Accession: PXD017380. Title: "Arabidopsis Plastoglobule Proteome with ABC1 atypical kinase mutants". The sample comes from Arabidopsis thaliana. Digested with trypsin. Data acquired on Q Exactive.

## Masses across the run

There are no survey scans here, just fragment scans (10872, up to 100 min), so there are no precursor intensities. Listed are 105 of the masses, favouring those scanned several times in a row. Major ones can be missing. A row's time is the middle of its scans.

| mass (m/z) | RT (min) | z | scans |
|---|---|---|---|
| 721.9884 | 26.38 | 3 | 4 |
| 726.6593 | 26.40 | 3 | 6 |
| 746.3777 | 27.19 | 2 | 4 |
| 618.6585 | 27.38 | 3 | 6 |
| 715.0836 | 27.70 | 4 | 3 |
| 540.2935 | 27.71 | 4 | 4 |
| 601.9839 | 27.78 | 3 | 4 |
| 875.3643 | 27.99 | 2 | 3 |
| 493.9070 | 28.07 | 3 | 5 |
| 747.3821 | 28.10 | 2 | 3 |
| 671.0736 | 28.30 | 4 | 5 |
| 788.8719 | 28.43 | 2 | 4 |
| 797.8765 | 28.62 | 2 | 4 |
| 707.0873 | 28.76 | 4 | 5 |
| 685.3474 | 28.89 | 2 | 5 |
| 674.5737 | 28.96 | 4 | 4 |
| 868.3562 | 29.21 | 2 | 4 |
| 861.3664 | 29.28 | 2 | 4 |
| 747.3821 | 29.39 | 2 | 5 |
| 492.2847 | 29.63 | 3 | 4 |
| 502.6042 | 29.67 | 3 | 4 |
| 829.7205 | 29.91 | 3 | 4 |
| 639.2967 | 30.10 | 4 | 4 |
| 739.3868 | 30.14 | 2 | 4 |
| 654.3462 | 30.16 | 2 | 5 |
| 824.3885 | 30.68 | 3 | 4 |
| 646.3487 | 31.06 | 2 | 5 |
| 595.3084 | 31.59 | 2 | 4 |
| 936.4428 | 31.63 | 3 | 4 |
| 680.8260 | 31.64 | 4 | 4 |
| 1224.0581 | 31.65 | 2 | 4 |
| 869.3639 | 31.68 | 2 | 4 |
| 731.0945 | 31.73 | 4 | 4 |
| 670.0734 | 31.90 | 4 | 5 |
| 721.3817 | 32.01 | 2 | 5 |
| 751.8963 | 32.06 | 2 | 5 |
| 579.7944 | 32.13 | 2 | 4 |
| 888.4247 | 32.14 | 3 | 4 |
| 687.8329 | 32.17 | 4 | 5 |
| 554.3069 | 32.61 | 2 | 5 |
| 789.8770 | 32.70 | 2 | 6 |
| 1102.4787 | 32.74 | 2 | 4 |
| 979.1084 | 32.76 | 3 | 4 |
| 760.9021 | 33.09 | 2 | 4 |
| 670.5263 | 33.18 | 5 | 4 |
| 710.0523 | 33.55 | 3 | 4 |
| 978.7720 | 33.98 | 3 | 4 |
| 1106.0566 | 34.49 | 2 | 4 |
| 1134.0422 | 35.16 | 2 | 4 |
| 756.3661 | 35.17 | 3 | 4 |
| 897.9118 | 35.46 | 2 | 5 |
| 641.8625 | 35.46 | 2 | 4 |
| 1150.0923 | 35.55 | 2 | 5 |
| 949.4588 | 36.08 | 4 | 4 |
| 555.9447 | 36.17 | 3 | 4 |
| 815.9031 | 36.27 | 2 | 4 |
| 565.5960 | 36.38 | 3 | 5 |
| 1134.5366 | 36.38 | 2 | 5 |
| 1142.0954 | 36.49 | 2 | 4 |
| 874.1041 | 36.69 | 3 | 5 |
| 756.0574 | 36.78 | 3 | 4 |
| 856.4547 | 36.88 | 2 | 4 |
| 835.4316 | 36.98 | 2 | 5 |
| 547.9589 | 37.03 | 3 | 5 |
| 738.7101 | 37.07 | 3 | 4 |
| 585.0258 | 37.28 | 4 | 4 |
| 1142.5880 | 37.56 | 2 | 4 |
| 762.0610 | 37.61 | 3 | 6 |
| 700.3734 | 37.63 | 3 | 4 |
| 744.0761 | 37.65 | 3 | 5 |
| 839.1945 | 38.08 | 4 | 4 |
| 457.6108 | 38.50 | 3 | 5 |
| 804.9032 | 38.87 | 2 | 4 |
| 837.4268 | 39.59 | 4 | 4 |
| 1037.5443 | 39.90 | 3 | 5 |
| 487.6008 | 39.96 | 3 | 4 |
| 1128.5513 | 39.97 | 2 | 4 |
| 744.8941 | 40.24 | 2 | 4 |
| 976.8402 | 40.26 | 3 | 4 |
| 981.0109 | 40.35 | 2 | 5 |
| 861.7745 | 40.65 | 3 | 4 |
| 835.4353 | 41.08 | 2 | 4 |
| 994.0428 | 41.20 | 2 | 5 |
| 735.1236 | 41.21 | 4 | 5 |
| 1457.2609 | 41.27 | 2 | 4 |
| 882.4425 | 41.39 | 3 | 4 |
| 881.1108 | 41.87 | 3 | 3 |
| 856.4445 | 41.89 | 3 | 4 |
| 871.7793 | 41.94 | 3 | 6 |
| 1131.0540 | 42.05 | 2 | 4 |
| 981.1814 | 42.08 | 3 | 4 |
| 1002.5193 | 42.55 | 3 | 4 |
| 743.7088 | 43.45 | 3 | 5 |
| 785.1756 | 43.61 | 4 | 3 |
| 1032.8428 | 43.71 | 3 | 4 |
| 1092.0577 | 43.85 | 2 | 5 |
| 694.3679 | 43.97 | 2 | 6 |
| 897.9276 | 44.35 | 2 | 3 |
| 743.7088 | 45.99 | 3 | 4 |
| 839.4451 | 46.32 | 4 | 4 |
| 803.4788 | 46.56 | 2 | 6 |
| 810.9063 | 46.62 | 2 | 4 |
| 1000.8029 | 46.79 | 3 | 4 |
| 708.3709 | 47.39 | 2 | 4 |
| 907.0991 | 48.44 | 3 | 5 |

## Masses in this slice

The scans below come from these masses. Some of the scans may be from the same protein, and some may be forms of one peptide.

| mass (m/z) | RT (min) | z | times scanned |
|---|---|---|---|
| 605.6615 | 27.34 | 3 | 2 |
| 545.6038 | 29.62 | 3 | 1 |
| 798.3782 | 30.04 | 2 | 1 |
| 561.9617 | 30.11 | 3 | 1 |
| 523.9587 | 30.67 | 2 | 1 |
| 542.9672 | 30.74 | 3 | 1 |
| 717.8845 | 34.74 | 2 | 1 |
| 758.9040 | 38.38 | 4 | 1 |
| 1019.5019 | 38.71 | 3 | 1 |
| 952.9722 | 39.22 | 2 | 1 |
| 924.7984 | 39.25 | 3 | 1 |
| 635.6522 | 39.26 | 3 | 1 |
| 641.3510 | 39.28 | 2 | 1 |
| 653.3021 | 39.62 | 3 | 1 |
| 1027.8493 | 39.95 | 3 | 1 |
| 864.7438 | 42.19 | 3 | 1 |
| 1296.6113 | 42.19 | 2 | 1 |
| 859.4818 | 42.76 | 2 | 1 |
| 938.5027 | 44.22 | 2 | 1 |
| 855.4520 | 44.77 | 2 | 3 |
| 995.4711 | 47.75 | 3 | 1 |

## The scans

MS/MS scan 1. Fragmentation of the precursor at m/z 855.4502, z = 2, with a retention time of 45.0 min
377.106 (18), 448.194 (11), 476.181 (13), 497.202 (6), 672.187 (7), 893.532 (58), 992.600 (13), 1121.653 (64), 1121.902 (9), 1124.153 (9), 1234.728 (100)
Peaks accounted for:
ion	m/z
y7+	893.532
y8+ +V	992.600
y9+ +E	1121.653
y10+ +I	1234.728
b3+ +DM[Oxidation]N	377.106
b4+ +V	476.181
Call: DM[Oxidation]NVIEVPTFLFIR
Certainty: 90%
Competing matches: none found
Source protein: Thioredoxin-like protein CDSP32, chloroplastic (CDSP32, Q9SGS4)

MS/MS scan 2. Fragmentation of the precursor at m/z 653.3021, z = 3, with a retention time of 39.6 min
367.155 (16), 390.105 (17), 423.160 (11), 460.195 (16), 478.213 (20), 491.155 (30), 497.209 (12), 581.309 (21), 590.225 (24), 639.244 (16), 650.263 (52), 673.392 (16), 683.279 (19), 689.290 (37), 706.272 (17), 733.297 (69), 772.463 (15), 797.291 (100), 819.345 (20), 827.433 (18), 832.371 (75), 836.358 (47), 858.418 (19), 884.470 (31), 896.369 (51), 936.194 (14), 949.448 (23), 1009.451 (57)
Peaks accounted for:
ion	m/z
y4+	478.213
y6+ +GD	650.263
y7+ +M[Oxidation]	797.291
y8+ +V	896.369
y9+ +L	1009.451
b4+	491.155
b5+ +V	590.225
b6+ +V	689.290
b7+ +F	836.358
b8+ +L	949.448
y4-H2O+	460.195
y7-CH4SO+	733.297
y8-CH4SO+	832.371
b7-NH3+	819.345
internal-C[Carbamidomethyl]ND	390.105
Call: TC[Carbamidomethyl]NDVVFLLVM[Oxidation]GDESDK
Certainty: 99%
Competing matches: none found
Source protein: Thioredoxin-like protein CDSP32, chloroplastic (CDSP32, Q9SGS4)

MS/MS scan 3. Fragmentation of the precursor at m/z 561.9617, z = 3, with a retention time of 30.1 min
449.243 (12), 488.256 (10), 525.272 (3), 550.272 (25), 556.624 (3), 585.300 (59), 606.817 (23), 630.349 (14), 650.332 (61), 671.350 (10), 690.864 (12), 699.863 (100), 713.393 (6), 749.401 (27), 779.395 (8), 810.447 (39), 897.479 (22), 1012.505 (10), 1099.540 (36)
Peaks accounted for:
ion	m/z
y5+	585.300
y6+ +K	713.393
y7+ +P	810.447
y8+ +S	897.479
y8++	449.243
y9+ +D	1012.505
y10+ +S	1099.540
y10++	550.272
y11++ +I	606.817
y12++ +S	650.332
y13++ +V	699.863
y14++ +V	749.401
b13++	690.864
Call: WVVSISDSPKPPSER
Certainty: 99%
Competing matches: none found
Source protein: 6-phosphogluconolactonase 3, chloroplastic (PGL3, Q84WW2)

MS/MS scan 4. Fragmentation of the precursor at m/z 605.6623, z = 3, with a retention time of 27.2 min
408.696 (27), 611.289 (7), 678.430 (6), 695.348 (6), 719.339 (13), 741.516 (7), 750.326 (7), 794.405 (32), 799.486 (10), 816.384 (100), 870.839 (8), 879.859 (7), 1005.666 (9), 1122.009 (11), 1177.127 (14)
Peaks accounted for:
ion	m/z
y7+	719.339
y8+ +P	816.384
y8++	408.696
b7+	799.486
Call: ILLKPSM[Oxidation]VTPGAEATDR
Certainty: 55%
Competing matches: ILLKP[Oxidation]SMVTPGAEATDR, 5%
Localization is not certain.
Source protein: Fructose-bisphosphate aldolase 1, chloroplastic (FBA1, Q9SJU4), if the peptide is right

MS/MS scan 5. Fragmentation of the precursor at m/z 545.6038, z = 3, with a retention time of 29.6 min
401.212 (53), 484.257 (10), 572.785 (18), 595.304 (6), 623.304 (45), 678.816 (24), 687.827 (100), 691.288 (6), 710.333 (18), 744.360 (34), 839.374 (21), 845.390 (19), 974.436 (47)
Peaks accounted for:
ion	m/z
y3+ +PER	401.212
y10++	572.785
y11++ +T	623.304
y12++ +E	687.827
y13++ +L	744.360
y12-H2O++	678.816
Call: FLETGASAWRDPER
Certainty: 90%
Competing matches: none found
Source protein: ATPase GET3D, chloroplastic (GET3D, Q6DYE4)

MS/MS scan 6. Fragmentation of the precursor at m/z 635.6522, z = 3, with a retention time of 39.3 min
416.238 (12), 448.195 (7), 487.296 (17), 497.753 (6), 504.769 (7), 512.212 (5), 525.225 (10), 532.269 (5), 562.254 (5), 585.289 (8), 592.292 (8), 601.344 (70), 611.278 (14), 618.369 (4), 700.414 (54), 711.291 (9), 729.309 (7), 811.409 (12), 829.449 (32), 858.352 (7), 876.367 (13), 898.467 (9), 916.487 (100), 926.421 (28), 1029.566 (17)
Peaks accounted for:
ion	m/z
y4+	487.296
y5+ +N	601.344
y6+ +V	700.414
y7+ +E	829.449
y8+ +S	916.487
y9+ +L	1029.566
b7+	729.309
b8+ +F	876.367
y8-H2O+	898.467
b5-H2O+	525.225
b7-H2O+	711.291
b8-H2O+	858.352
Call: EGQLDEGFLSEVNAQLR
Certainty: 90%
Competing matches: none found
Source protein: Uncharacterized protein (At2g21385, A0A654EUS8)

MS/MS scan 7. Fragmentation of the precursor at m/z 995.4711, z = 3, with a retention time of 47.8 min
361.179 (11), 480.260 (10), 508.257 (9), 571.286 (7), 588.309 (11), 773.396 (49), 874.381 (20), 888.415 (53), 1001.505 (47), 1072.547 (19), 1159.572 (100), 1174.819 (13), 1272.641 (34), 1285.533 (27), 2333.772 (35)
Peaks accounted for:
ion	m/z
y3+ +EGR	361.179
y5+ +NL	588.309
y7+ +GQ	773.396
y8+ +D	888.415
y9+ +L	1001.505
y10+ +A	1072.547
y11+ +S	1159.572
y12+ +I	1272.641
b5+	508.257
b12+	1285.533
y5-NH3+	571.286
a5+	480.260
Call: GFGFVTMSDVDELNEAISALDGQNLEGR
Certainty: 90%
Competing matches: none found
Source protein: 31 kDa ribonucleoprotein, chloroplastic (CP31A, Q04836)

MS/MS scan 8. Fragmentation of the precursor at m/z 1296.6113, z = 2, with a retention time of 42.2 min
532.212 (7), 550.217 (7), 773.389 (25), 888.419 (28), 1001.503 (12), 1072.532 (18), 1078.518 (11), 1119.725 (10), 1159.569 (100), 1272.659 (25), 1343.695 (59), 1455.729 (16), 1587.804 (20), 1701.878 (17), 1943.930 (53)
Compared with scan 7, this peptide measures about 392.18 Da lighter. Shared peaks include scan 7's y7+, y8+, y9+, y10+, y11+ and y12+.
Peaks accounted for:
ion	m/z
y7+	773.389
y8+ +D	888.419
y9+ +L	1001.503
y10+ +A	1072.532
y11+ +S	1159.569
y12+ +I	1272.659
y13+ +A	1343.695
y18+	1943.930
b5+	550.217
y14-NH3+	1455.729
b5-H2O+	532.212
Call: VTM[Oxidation]SDVDELNEAISALDGQNLEGR
Certainty: 90%
Competing matches: none found
Source protein: 31 kDa ribonucleoprotein, chloroplastic (CP31A, Q04836)

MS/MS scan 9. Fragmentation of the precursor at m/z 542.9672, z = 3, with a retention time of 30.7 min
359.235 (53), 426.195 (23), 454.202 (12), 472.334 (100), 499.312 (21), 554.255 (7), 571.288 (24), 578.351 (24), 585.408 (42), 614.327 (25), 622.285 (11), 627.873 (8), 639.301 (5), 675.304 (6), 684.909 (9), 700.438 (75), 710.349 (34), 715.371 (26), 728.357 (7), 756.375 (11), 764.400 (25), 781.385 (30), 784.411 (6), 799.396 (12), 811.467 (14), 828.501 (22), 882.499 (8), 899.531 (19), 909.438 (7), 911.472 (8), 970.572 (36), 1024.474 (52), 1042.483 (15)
Peaks accounted for:
ion	m/z
y3+ +LAR	359.235
y5+ +IL	585.408
y6+ +D	700.438
y7+ +Q	828.501
y8+ +A	899.531
y9+ +A	970.572
y10++ +K[Carbamidomethyl]	578.351
y11++ +V	627.873
y12++ +N	684.909
b6+	728.357
b7+ +A	799.396
b9+ +QD	1042.483
y7-NH3+	811.467
y8-NH3+	882.499
b4-H2O+	454.202
b5-H2O+	639.301
b6-H2O+	710.349
b7-H2O+	781.385
b8-H2O+	909.438
b9-H2O+	1024.474
Call: EENVK[Carbamidomethyl]AAQDILLAR
Certainty: 90%
Competing matches: none found
Source protein: Fructose-bisphosphate aldolase 1, chloroplastic (FBA1, Q9SJU4)

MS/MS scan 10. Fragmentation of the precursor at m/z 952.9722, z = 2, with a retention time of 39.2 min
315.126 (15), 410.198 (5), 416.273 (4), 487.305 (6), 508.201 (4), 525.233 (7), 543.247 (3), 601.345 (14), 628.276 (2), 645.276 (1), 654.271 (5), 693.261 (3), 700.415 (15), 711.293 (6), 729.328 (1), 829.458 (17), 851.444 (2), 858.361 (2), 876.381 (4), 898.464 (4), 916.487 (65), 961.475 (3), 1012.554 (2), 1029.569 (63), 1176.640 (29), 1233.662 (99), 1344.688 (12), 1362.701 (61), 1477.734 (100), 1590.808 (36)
The same neutral mass as scan 6, in a different charge state and at about the same time. Recurring here: scan 6's b8+, y4+, y5+, y6+, y7+, y8+ and y9+.
Peaks accounted for:
ion	m/z
y4+	487.305
y5+ +N	601.345
y6+ +V	700.415
y7+ +E	829.458
y8+ +S	916.487
y9+ +L	1029.569
y10+ +F	1176.640
y11+ +G	1233.662
y12+ +E	1362.701
y13+ +D	1477.734
y14+ +L	1590.808
b3+ +EGQ	315.126
b5+ +LD	543.247
b8+ +EGF	876.381
y8-H2O+	898.464
y9-NH3+	1012.554
y12-H2O+	1344.688
b4-H2O+	410.198
b5-H2O+	525.233
b6-H2O+	654.271
b7-H2O+	711.293
b8-H2O+	858.361
Call: EGQLDEGFLSEVNAQLR
Certainty: 99%
Competing matches: none found
Source protein: Uncharacterized protein (At2g21385, A0A654EUS8)

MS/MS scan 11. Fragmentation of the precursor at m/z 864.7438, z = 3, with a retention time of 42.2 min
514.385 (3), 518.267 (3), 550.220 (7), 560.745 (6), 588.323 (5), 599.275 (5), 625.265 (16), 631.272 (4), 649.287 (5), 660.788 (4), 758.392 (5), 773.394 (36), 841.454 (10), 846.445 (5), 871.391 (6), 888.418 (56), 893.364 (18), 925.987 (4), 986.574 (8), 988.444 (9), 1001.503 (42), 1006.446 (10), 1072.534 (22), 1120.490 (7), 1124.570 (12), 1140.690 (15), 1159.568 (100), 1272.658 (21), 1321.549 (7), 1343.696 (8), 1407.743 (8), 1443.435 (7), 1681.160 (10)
The same neutral mass as scan 8, in a different charge state and at about the same time. Recurring here: that scan's b5+, y7+, y8+, y9+, y10+, y11+, y12+ and y13+.
Peaks accounted for:
ion	m/z
y7+	773.394
y8+ +D	888.418
y9+ +L	1001.503
y10+ +A	1072.534
y11+ +S	1159.568
y12+ +I	1272.658
y13+ +A	1343.696
b5+	550.220
b6+ +V	649.287
b8+ +DE	893.364
b9+ +L	1006.446
b10+ +N	1120.490
y8-NH3+	871.391
b6-H2O+	631.272
b9-H2O+	988.444
Call: VTM[Oxidation]SDVDELNEAISALDGQNLEGR
Certainty: 99%
Competing matches: none found
Source protein: 31 kDa ribonucleoprotein, chloroplastic (CP31A, Q04836)

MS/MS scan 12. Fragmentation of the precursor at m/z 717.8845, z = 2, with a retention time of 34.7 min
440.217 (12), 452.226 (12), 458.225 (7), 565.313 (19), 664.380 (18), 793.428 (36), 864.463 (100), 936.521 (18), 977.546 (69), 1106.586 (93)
Peaks accounted for:
ion	m/z
y3+ +YNR	452.226
y4+ +I	565.313
y5+ +V	664.380
y6+ +E	793.428
y7+ +A	864.463
y8+ +I	977.546
y9+ +E	1106.586
b5+	458.225
b5-H2O+	440.217
Call: AGTVEIAEVIYNR
Certainty: 99%
Competing matches: none found
Source protein: 31 kDa ribonucleoprotein, chloroplastic (CP31A, Q04836)

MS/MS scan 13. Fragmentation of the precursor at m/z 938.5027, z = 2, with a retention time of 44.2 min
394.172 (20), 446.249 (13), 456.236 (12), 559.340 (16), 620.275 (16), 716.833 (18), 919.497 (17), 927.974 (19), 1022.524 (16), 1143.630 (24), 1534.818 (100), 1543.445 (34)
Peaks accounted for:
ion	m/z
y5+	559.340
y10+	1143.630
y13+ +YDL	1534.818
Call: VEIYDLEENLVIDLAK
Certainty: 60%
Competing matches: none found
Source protein: 6-phosphogluconolactonase 3, chloroplastic (PGL3, Q84WW2), if the peptide is right

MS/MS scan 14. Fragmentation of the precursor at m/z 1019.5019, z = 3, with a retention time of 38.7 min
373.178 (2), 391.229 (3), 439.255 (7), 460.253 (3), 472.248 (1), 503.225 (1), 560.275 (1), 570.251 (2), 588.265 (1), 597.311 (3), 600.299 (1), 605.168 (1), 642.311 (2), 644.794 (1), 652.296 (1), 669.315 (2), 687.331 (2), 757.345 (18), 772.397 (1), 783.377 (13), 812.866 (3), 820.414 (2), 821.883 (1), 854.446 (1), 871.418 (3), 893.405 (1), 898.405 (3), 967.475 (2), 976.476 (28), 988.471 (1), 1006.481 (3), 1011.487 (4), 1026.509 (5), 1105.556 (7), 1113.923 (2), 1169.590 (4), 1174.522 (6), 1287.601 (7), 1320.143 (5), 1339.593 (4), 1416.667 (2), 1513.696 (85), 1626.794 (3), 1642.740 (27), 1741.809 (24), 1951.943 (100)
Peaks accounted for:
ion	m/z
y4+	460.253
y5+ +H	597.311
y7+ +GE	783.377
y8+ +D	898.405
y9+ +L	1011.487
y10+ +M[Dioxidation]	1174.522
y11+ +I	1287.601
y13+ +PE	1513.696
y13++	757.345
y14+ +E	1642.740
y14++	821.883
y15+ +V	1741.809
y15++	871.418
y17+ +PI	1951.943
y17++	976.476
b9+	893.405
b10+ +L	1006.481
b11+ +V	1105.556
y14-H2O++	812.866
y17-H2O++	967.475
b10-H2O+	988.471
internal-PIVE	439.255
Call: YAAISQDSGLVPIVEPEIM[Dioxidation]LDGEHGIDR
Certainty: 90%
Competing matches: none found
Source protein: Fructose-bisphosphate aldolase 1, chloroplastic (FBA1, Q9SJU4)

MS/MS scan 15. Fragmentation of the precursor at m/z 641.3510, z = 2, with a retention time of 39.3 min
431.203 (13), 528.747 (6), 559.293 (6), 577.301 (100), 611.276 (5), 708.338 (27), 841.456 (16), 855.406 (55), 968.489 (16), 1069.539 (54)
Peaks accounted for:
ion	m/z
y5+	577.301
y6+ +M	708.338
y7+ +F	855.406
y8+ +L	968.489
y9+ +T	1069.539
y5-H2O+	559.293
b8-H2O+	841.456
Call: LVTLFMPGFEK
Certainty: 99%
Competing matches: none found
Source protein: ATPase GET3D, chloroplastic (GET3D, Q6DYE4)

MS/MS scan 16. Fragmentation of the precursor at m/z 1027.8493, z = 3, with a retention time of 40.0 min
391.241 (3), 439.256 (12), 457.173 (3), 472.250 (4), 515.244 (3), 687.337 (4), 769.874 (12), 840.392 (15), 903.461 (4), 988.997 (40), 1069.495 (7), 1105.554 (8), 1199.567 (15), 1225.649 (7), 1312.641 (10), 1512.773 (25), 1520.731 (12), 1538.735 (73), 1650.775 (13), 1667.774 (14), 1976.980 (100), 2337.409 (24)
Peaks accounted for:
ion	m/z
y7+	840.392
y10+ +MLD	1199.567
y11+ +I	1312.641
y13+ +PE	1538.735
y13++	769.874
y14+ +E	1667.774
y17+ +PIV	1976.980
y17++	988.997
b11+	1105.554
y13-H2O+	1520.731
y14-NH3+	1650.775
internal-PIVE	439.256
Call: YAAISQDSGLVPIVEPEIMLDGEH[Carbamidomethyl]GIDR
Certainty: 30%
Competing matches: YAAISQDSGLVPIVEPEIMLDGE[Carbamidomethyl]HGIDR, 5%
Localization is not certain.
Source protein: Fructose-bisphosphate aldolase 1, chloroplastic (FBA1, Q9SJU4), if the peptide is right

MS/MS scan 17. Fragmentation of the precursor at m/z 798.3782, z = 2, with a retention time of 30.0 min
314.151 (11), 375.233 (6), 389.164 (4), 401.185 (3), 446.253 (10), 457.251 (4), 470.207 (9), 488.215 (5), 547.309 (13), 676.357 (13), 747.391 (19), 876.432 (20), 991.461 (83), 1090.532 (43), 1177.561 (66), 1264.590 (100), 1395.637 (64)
Peaks accounted for:
ion	m/z
y5+	547.309
y6+ +E	676.357
y7+ +A	747.391
y8+ +E	876.432
y9+ +D	991.461
y10+ +V	1090.532
y11+ +S	1177.561
y12+ +S	1264.590
y13+ +M	1395.637
b3-H2O+	314.151
b4-H2O+	401.185
b5-H2O+	488.215
Call: VTMSSVDEAETAVEK
Certainty: 99%
Competing matches: none found
Source protein: 31 kDa ribonucleoprotein, chloroplastic (CP31A, Q04836)

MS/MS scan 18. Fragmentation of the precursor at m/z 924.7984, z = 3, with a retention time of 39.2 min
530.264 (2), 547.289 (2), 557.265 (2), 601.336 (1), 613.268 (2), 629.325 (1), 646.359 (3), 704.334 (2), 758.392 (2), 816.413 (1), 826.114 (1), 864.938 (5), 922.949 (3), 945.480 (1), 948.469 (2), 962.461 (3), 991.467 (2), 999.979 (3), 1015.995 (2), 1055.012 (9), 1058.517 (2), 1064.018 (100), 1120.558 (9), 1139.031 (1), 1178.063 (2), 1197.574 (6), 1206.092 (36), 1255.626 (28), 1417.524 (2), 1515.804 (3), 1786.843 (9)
Peaks accounted for:
ion	m/z
y5+	557.265
y6+ +F	704.334
y8+ +QL	945.480
y15++	864.938
y18++ +PWD	1064.018
y19++ +L	1120.558
y21++ +GN	1206.092
y22++ +V	1255.626
b6+	646.359
y18-H2O++	1055.012
y21-NH3++	1197.574
b6-NH3+	629.325
Call: VYVGNLPWDVDNGRLEQLFSEHGK
Certainty: 90%
Competing matches: none found
Source protein: 31 kDa ribonucleoprotein, chloroplastic (CP31A, Q04836)

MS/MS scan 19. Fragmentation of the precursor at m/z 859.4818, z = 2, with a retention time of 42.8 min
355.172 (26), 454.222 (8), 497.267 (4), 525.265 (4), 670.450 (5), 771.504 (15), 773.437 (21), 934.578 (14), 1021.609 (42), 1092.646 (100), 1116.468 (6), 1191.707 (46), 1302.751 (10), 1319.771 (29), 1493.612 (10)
Peaks accounted for:
ion	m/z
y5+	670.450
y6+ +T	771.504
y7+ +Y	934.578
y8+ +S	1021.609
y9+ +A	1092.646
y10+ +V	1191.707
y11+ +Q	1319.771
y13++ +PE	773.437
y11-NH3+	1302.751
internal-PEQVA	525.265
Call: ATPEQVASYTLK[Formyl]LLR
Certainty: 65%
Competing matches: ATPEQVASYT[Formyl]LKLLR, 20%
Localization is not certain.
Source protein: Fructose-bisphosphate aldolase 1, chloroplastic (FBA1, Q9SJU4)

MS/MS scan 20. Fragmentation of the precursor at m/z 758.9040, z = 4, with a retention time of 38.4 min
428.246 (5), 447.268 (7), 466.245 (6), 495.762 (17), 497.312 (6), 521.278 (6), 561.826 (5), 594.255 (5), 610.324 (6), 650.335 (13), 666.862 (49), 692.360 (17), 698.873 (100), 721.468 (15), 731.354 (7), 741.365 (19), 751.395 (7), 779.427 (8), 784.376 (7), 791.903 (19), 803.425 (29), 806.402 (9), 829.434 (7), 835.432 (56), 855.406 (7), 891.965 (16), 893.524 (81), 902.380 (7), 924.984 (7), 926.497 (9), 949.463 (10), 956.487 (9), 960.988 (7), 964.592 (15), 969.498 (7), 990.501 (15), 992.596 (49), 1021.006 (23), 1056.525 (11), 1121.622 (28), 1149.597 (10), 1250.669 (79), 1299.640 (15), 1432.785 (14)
Peaks accounted for:
ion	m/z
y4+	521.278
y8++	466.245
y11++ +PRD	650.335
y12++ +P	698.873
y13++ +W	791.903
y14++ +S	835.432
y15++ +I	891.965
y16++ +E	956.487
y17++ +E	1021.006
b7+	721.468
b9+ +DG	893.524
b9++	447.268
b10+ +V	992.596
b11+ +E	1121.622
b12+ +E	1250.669
y14-CH4SO++	803.425
b14-H2O+	1432.785
a10+	964.592
Call: GILRPAIDGVEEISWPPRDPEAINLM[Oxidation]K
Certainty: 90%
Competing matches: none found
Source protein: Uncharacterized protein (At2g21385, A0A654EUS8)

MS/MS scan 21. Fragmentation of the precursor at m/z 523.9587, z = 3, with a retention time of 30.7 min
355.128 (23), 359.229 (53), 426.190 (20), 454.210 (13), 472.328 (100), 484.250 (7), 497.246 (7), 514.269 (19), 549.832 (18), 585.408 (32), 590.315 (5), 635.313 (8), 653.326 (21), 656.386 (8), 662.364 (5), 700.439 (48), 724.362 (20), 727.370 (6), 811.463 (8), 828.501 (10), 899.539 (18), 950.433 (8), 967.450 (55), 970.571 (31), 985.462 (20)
Against scan 9, the neutral mass is about 57.03 Da lighter. Recurring here: scan 9's y5+, y6+, y7+, y8+ and y9+. Shifted by that mass, divided by the ion's charge: scan 9's b9+ to 985.462, y10++ to 549.832, y12++ to 656.386.
Peaks accounted for:
ion	m/z
y4+	472.328
y5+ +I	585.408
y6+ +D	700.439
y7+ +Q	828.501
y8+ +A	899.539
y9+ +A	970.571
y10++ +K	549.832
y12++ +NV	656.386
b9+	985.462
y7-NH3+	811.463
b3-H2O+	355.128
b6-H2O+	653.326
b7-H2O+	724.362
b9-H2O+	967.450
Call: EENVKAAQDILLAR
Certainty: 99%
Competing matches: none found
Source protein: Fructose-bisphosphate aldolase 1, chloroplastic (FBA1, Q9SJU4)

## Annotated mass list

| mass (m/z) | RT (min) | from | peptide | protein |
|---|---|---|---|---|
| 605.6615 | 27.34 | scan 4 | ILLKPSM[Oxidation]VTPGAEATDR (uncertain) | FBA1, if the peptide is right |
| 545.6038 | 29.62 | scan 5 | FLETGASAWRDPER | GET3D |
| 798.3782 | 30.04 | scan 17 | VTMSSVDEAETAVEK | CP31A |
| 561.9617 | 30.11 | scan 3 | WVVSISDSPKPPSER | PGL3 |
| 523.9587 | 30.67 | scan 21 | EENVKAAQDILLAR | FBA1 |
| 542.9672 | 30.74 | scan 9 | EENVK[Carbamidomethyl]AAQDILLAR | FBA1 |
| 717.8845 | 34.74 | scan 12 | AGTVEIAEVIYNR | CP31A |
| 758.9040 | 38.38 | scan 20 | GILRPAIDGVEEISWPPRDPEAINLM[Oxidation]K | Uncharacterized protein (A0A654EUS8) |
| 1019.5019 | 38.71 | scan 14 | YAAISQDSGLVPIVEPEIM[Dioxidation]LDGEHGIDR | FBA1 |
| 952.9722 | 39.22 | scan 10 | EGQLDEGFLSEVNAQLR | Uncharacterized protein (A0A654EUS8) |
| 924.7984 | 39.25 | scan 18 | VYVGNLPWDVDNGRLEQLFSEHGK | CP31A |
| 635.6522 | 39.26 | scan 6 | EGQLDEGFLSEVNAQLR | Uncharacterized protein (A0A654EUS8) |
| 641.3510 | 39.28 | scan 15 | LVTLFMPGFEK | GET3D |
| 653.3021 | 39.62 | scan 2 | TC[Carbamidomethyl]NDVVFLLVM[Oxidation]GDESDK | CDSP32 |
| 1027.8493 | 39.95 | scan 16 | YAAISQDSGLVPIVEPEIMLDGEH[Carbamidomethyl]GIDR (only a guess) | FBA1, if the peptide is right |
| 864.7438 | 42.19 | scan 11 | VTM[Oxidation]SDVDELNEAISALDGQNLEGR | CP31A |
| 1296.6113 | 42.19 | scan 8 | VTM[Oxidation]SDVDELNEAISALDGQNLEGR | CP31A |
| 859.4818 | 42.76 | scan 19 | ATPEQVASYTLK[Formyl]LLR (site uncertain) | FBA1 |
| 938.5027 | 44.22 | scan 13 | VEIYDLEENLVIDLAK (uncertain) | PGL3, if the peptide is right |
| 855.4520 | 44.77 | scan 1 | DM[Oxidation]NVIEVPTFLFIR | CDSP32 |
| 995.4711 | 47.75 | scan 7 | GFGFVTMSDVDELNEAISALDGQNLEGR | CP31A |

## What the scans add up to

- Scans 1 and 2: 2 peptides of Thioredoxin-like protein CDSP32, chloroplastic (CDSP32, Q9SGS4). These scans cover residues 121-137 and 259-272 of its 302 residues.
- Scans 5 and 15: 2 peptides of ATPase GET3D, chloroplastic (GET3D, Q6DYE4). These scans cover residues 273-286 and 395-405 of its 455 residues.
- Scans 6, 10 and 20: 2 peptides of Uncharacterized protein (At2g21385, A0A654EUS8). These scans cover residues 157-183 and 192-208 of its 330 residues.
- Scans 7, 8, 11, 12, 17 and 18: 5 peptides of 31 kDa ribonucleoprotein, chloroplastic (CP31A, Q04836). These scans cover residues 173-185, 196-210, 246-269 and 286-313 of its 329 residues.
- Scans 9, 14, 19 and 21: 3 peptides of Fructose-bisphosphate aldolase 1, chloroplastic (FBA1, Q9SJU4). These scans cover residues 212-239, 282-296 and 354-367 of its 399 residues. Scans 4 and 16 may belong here too.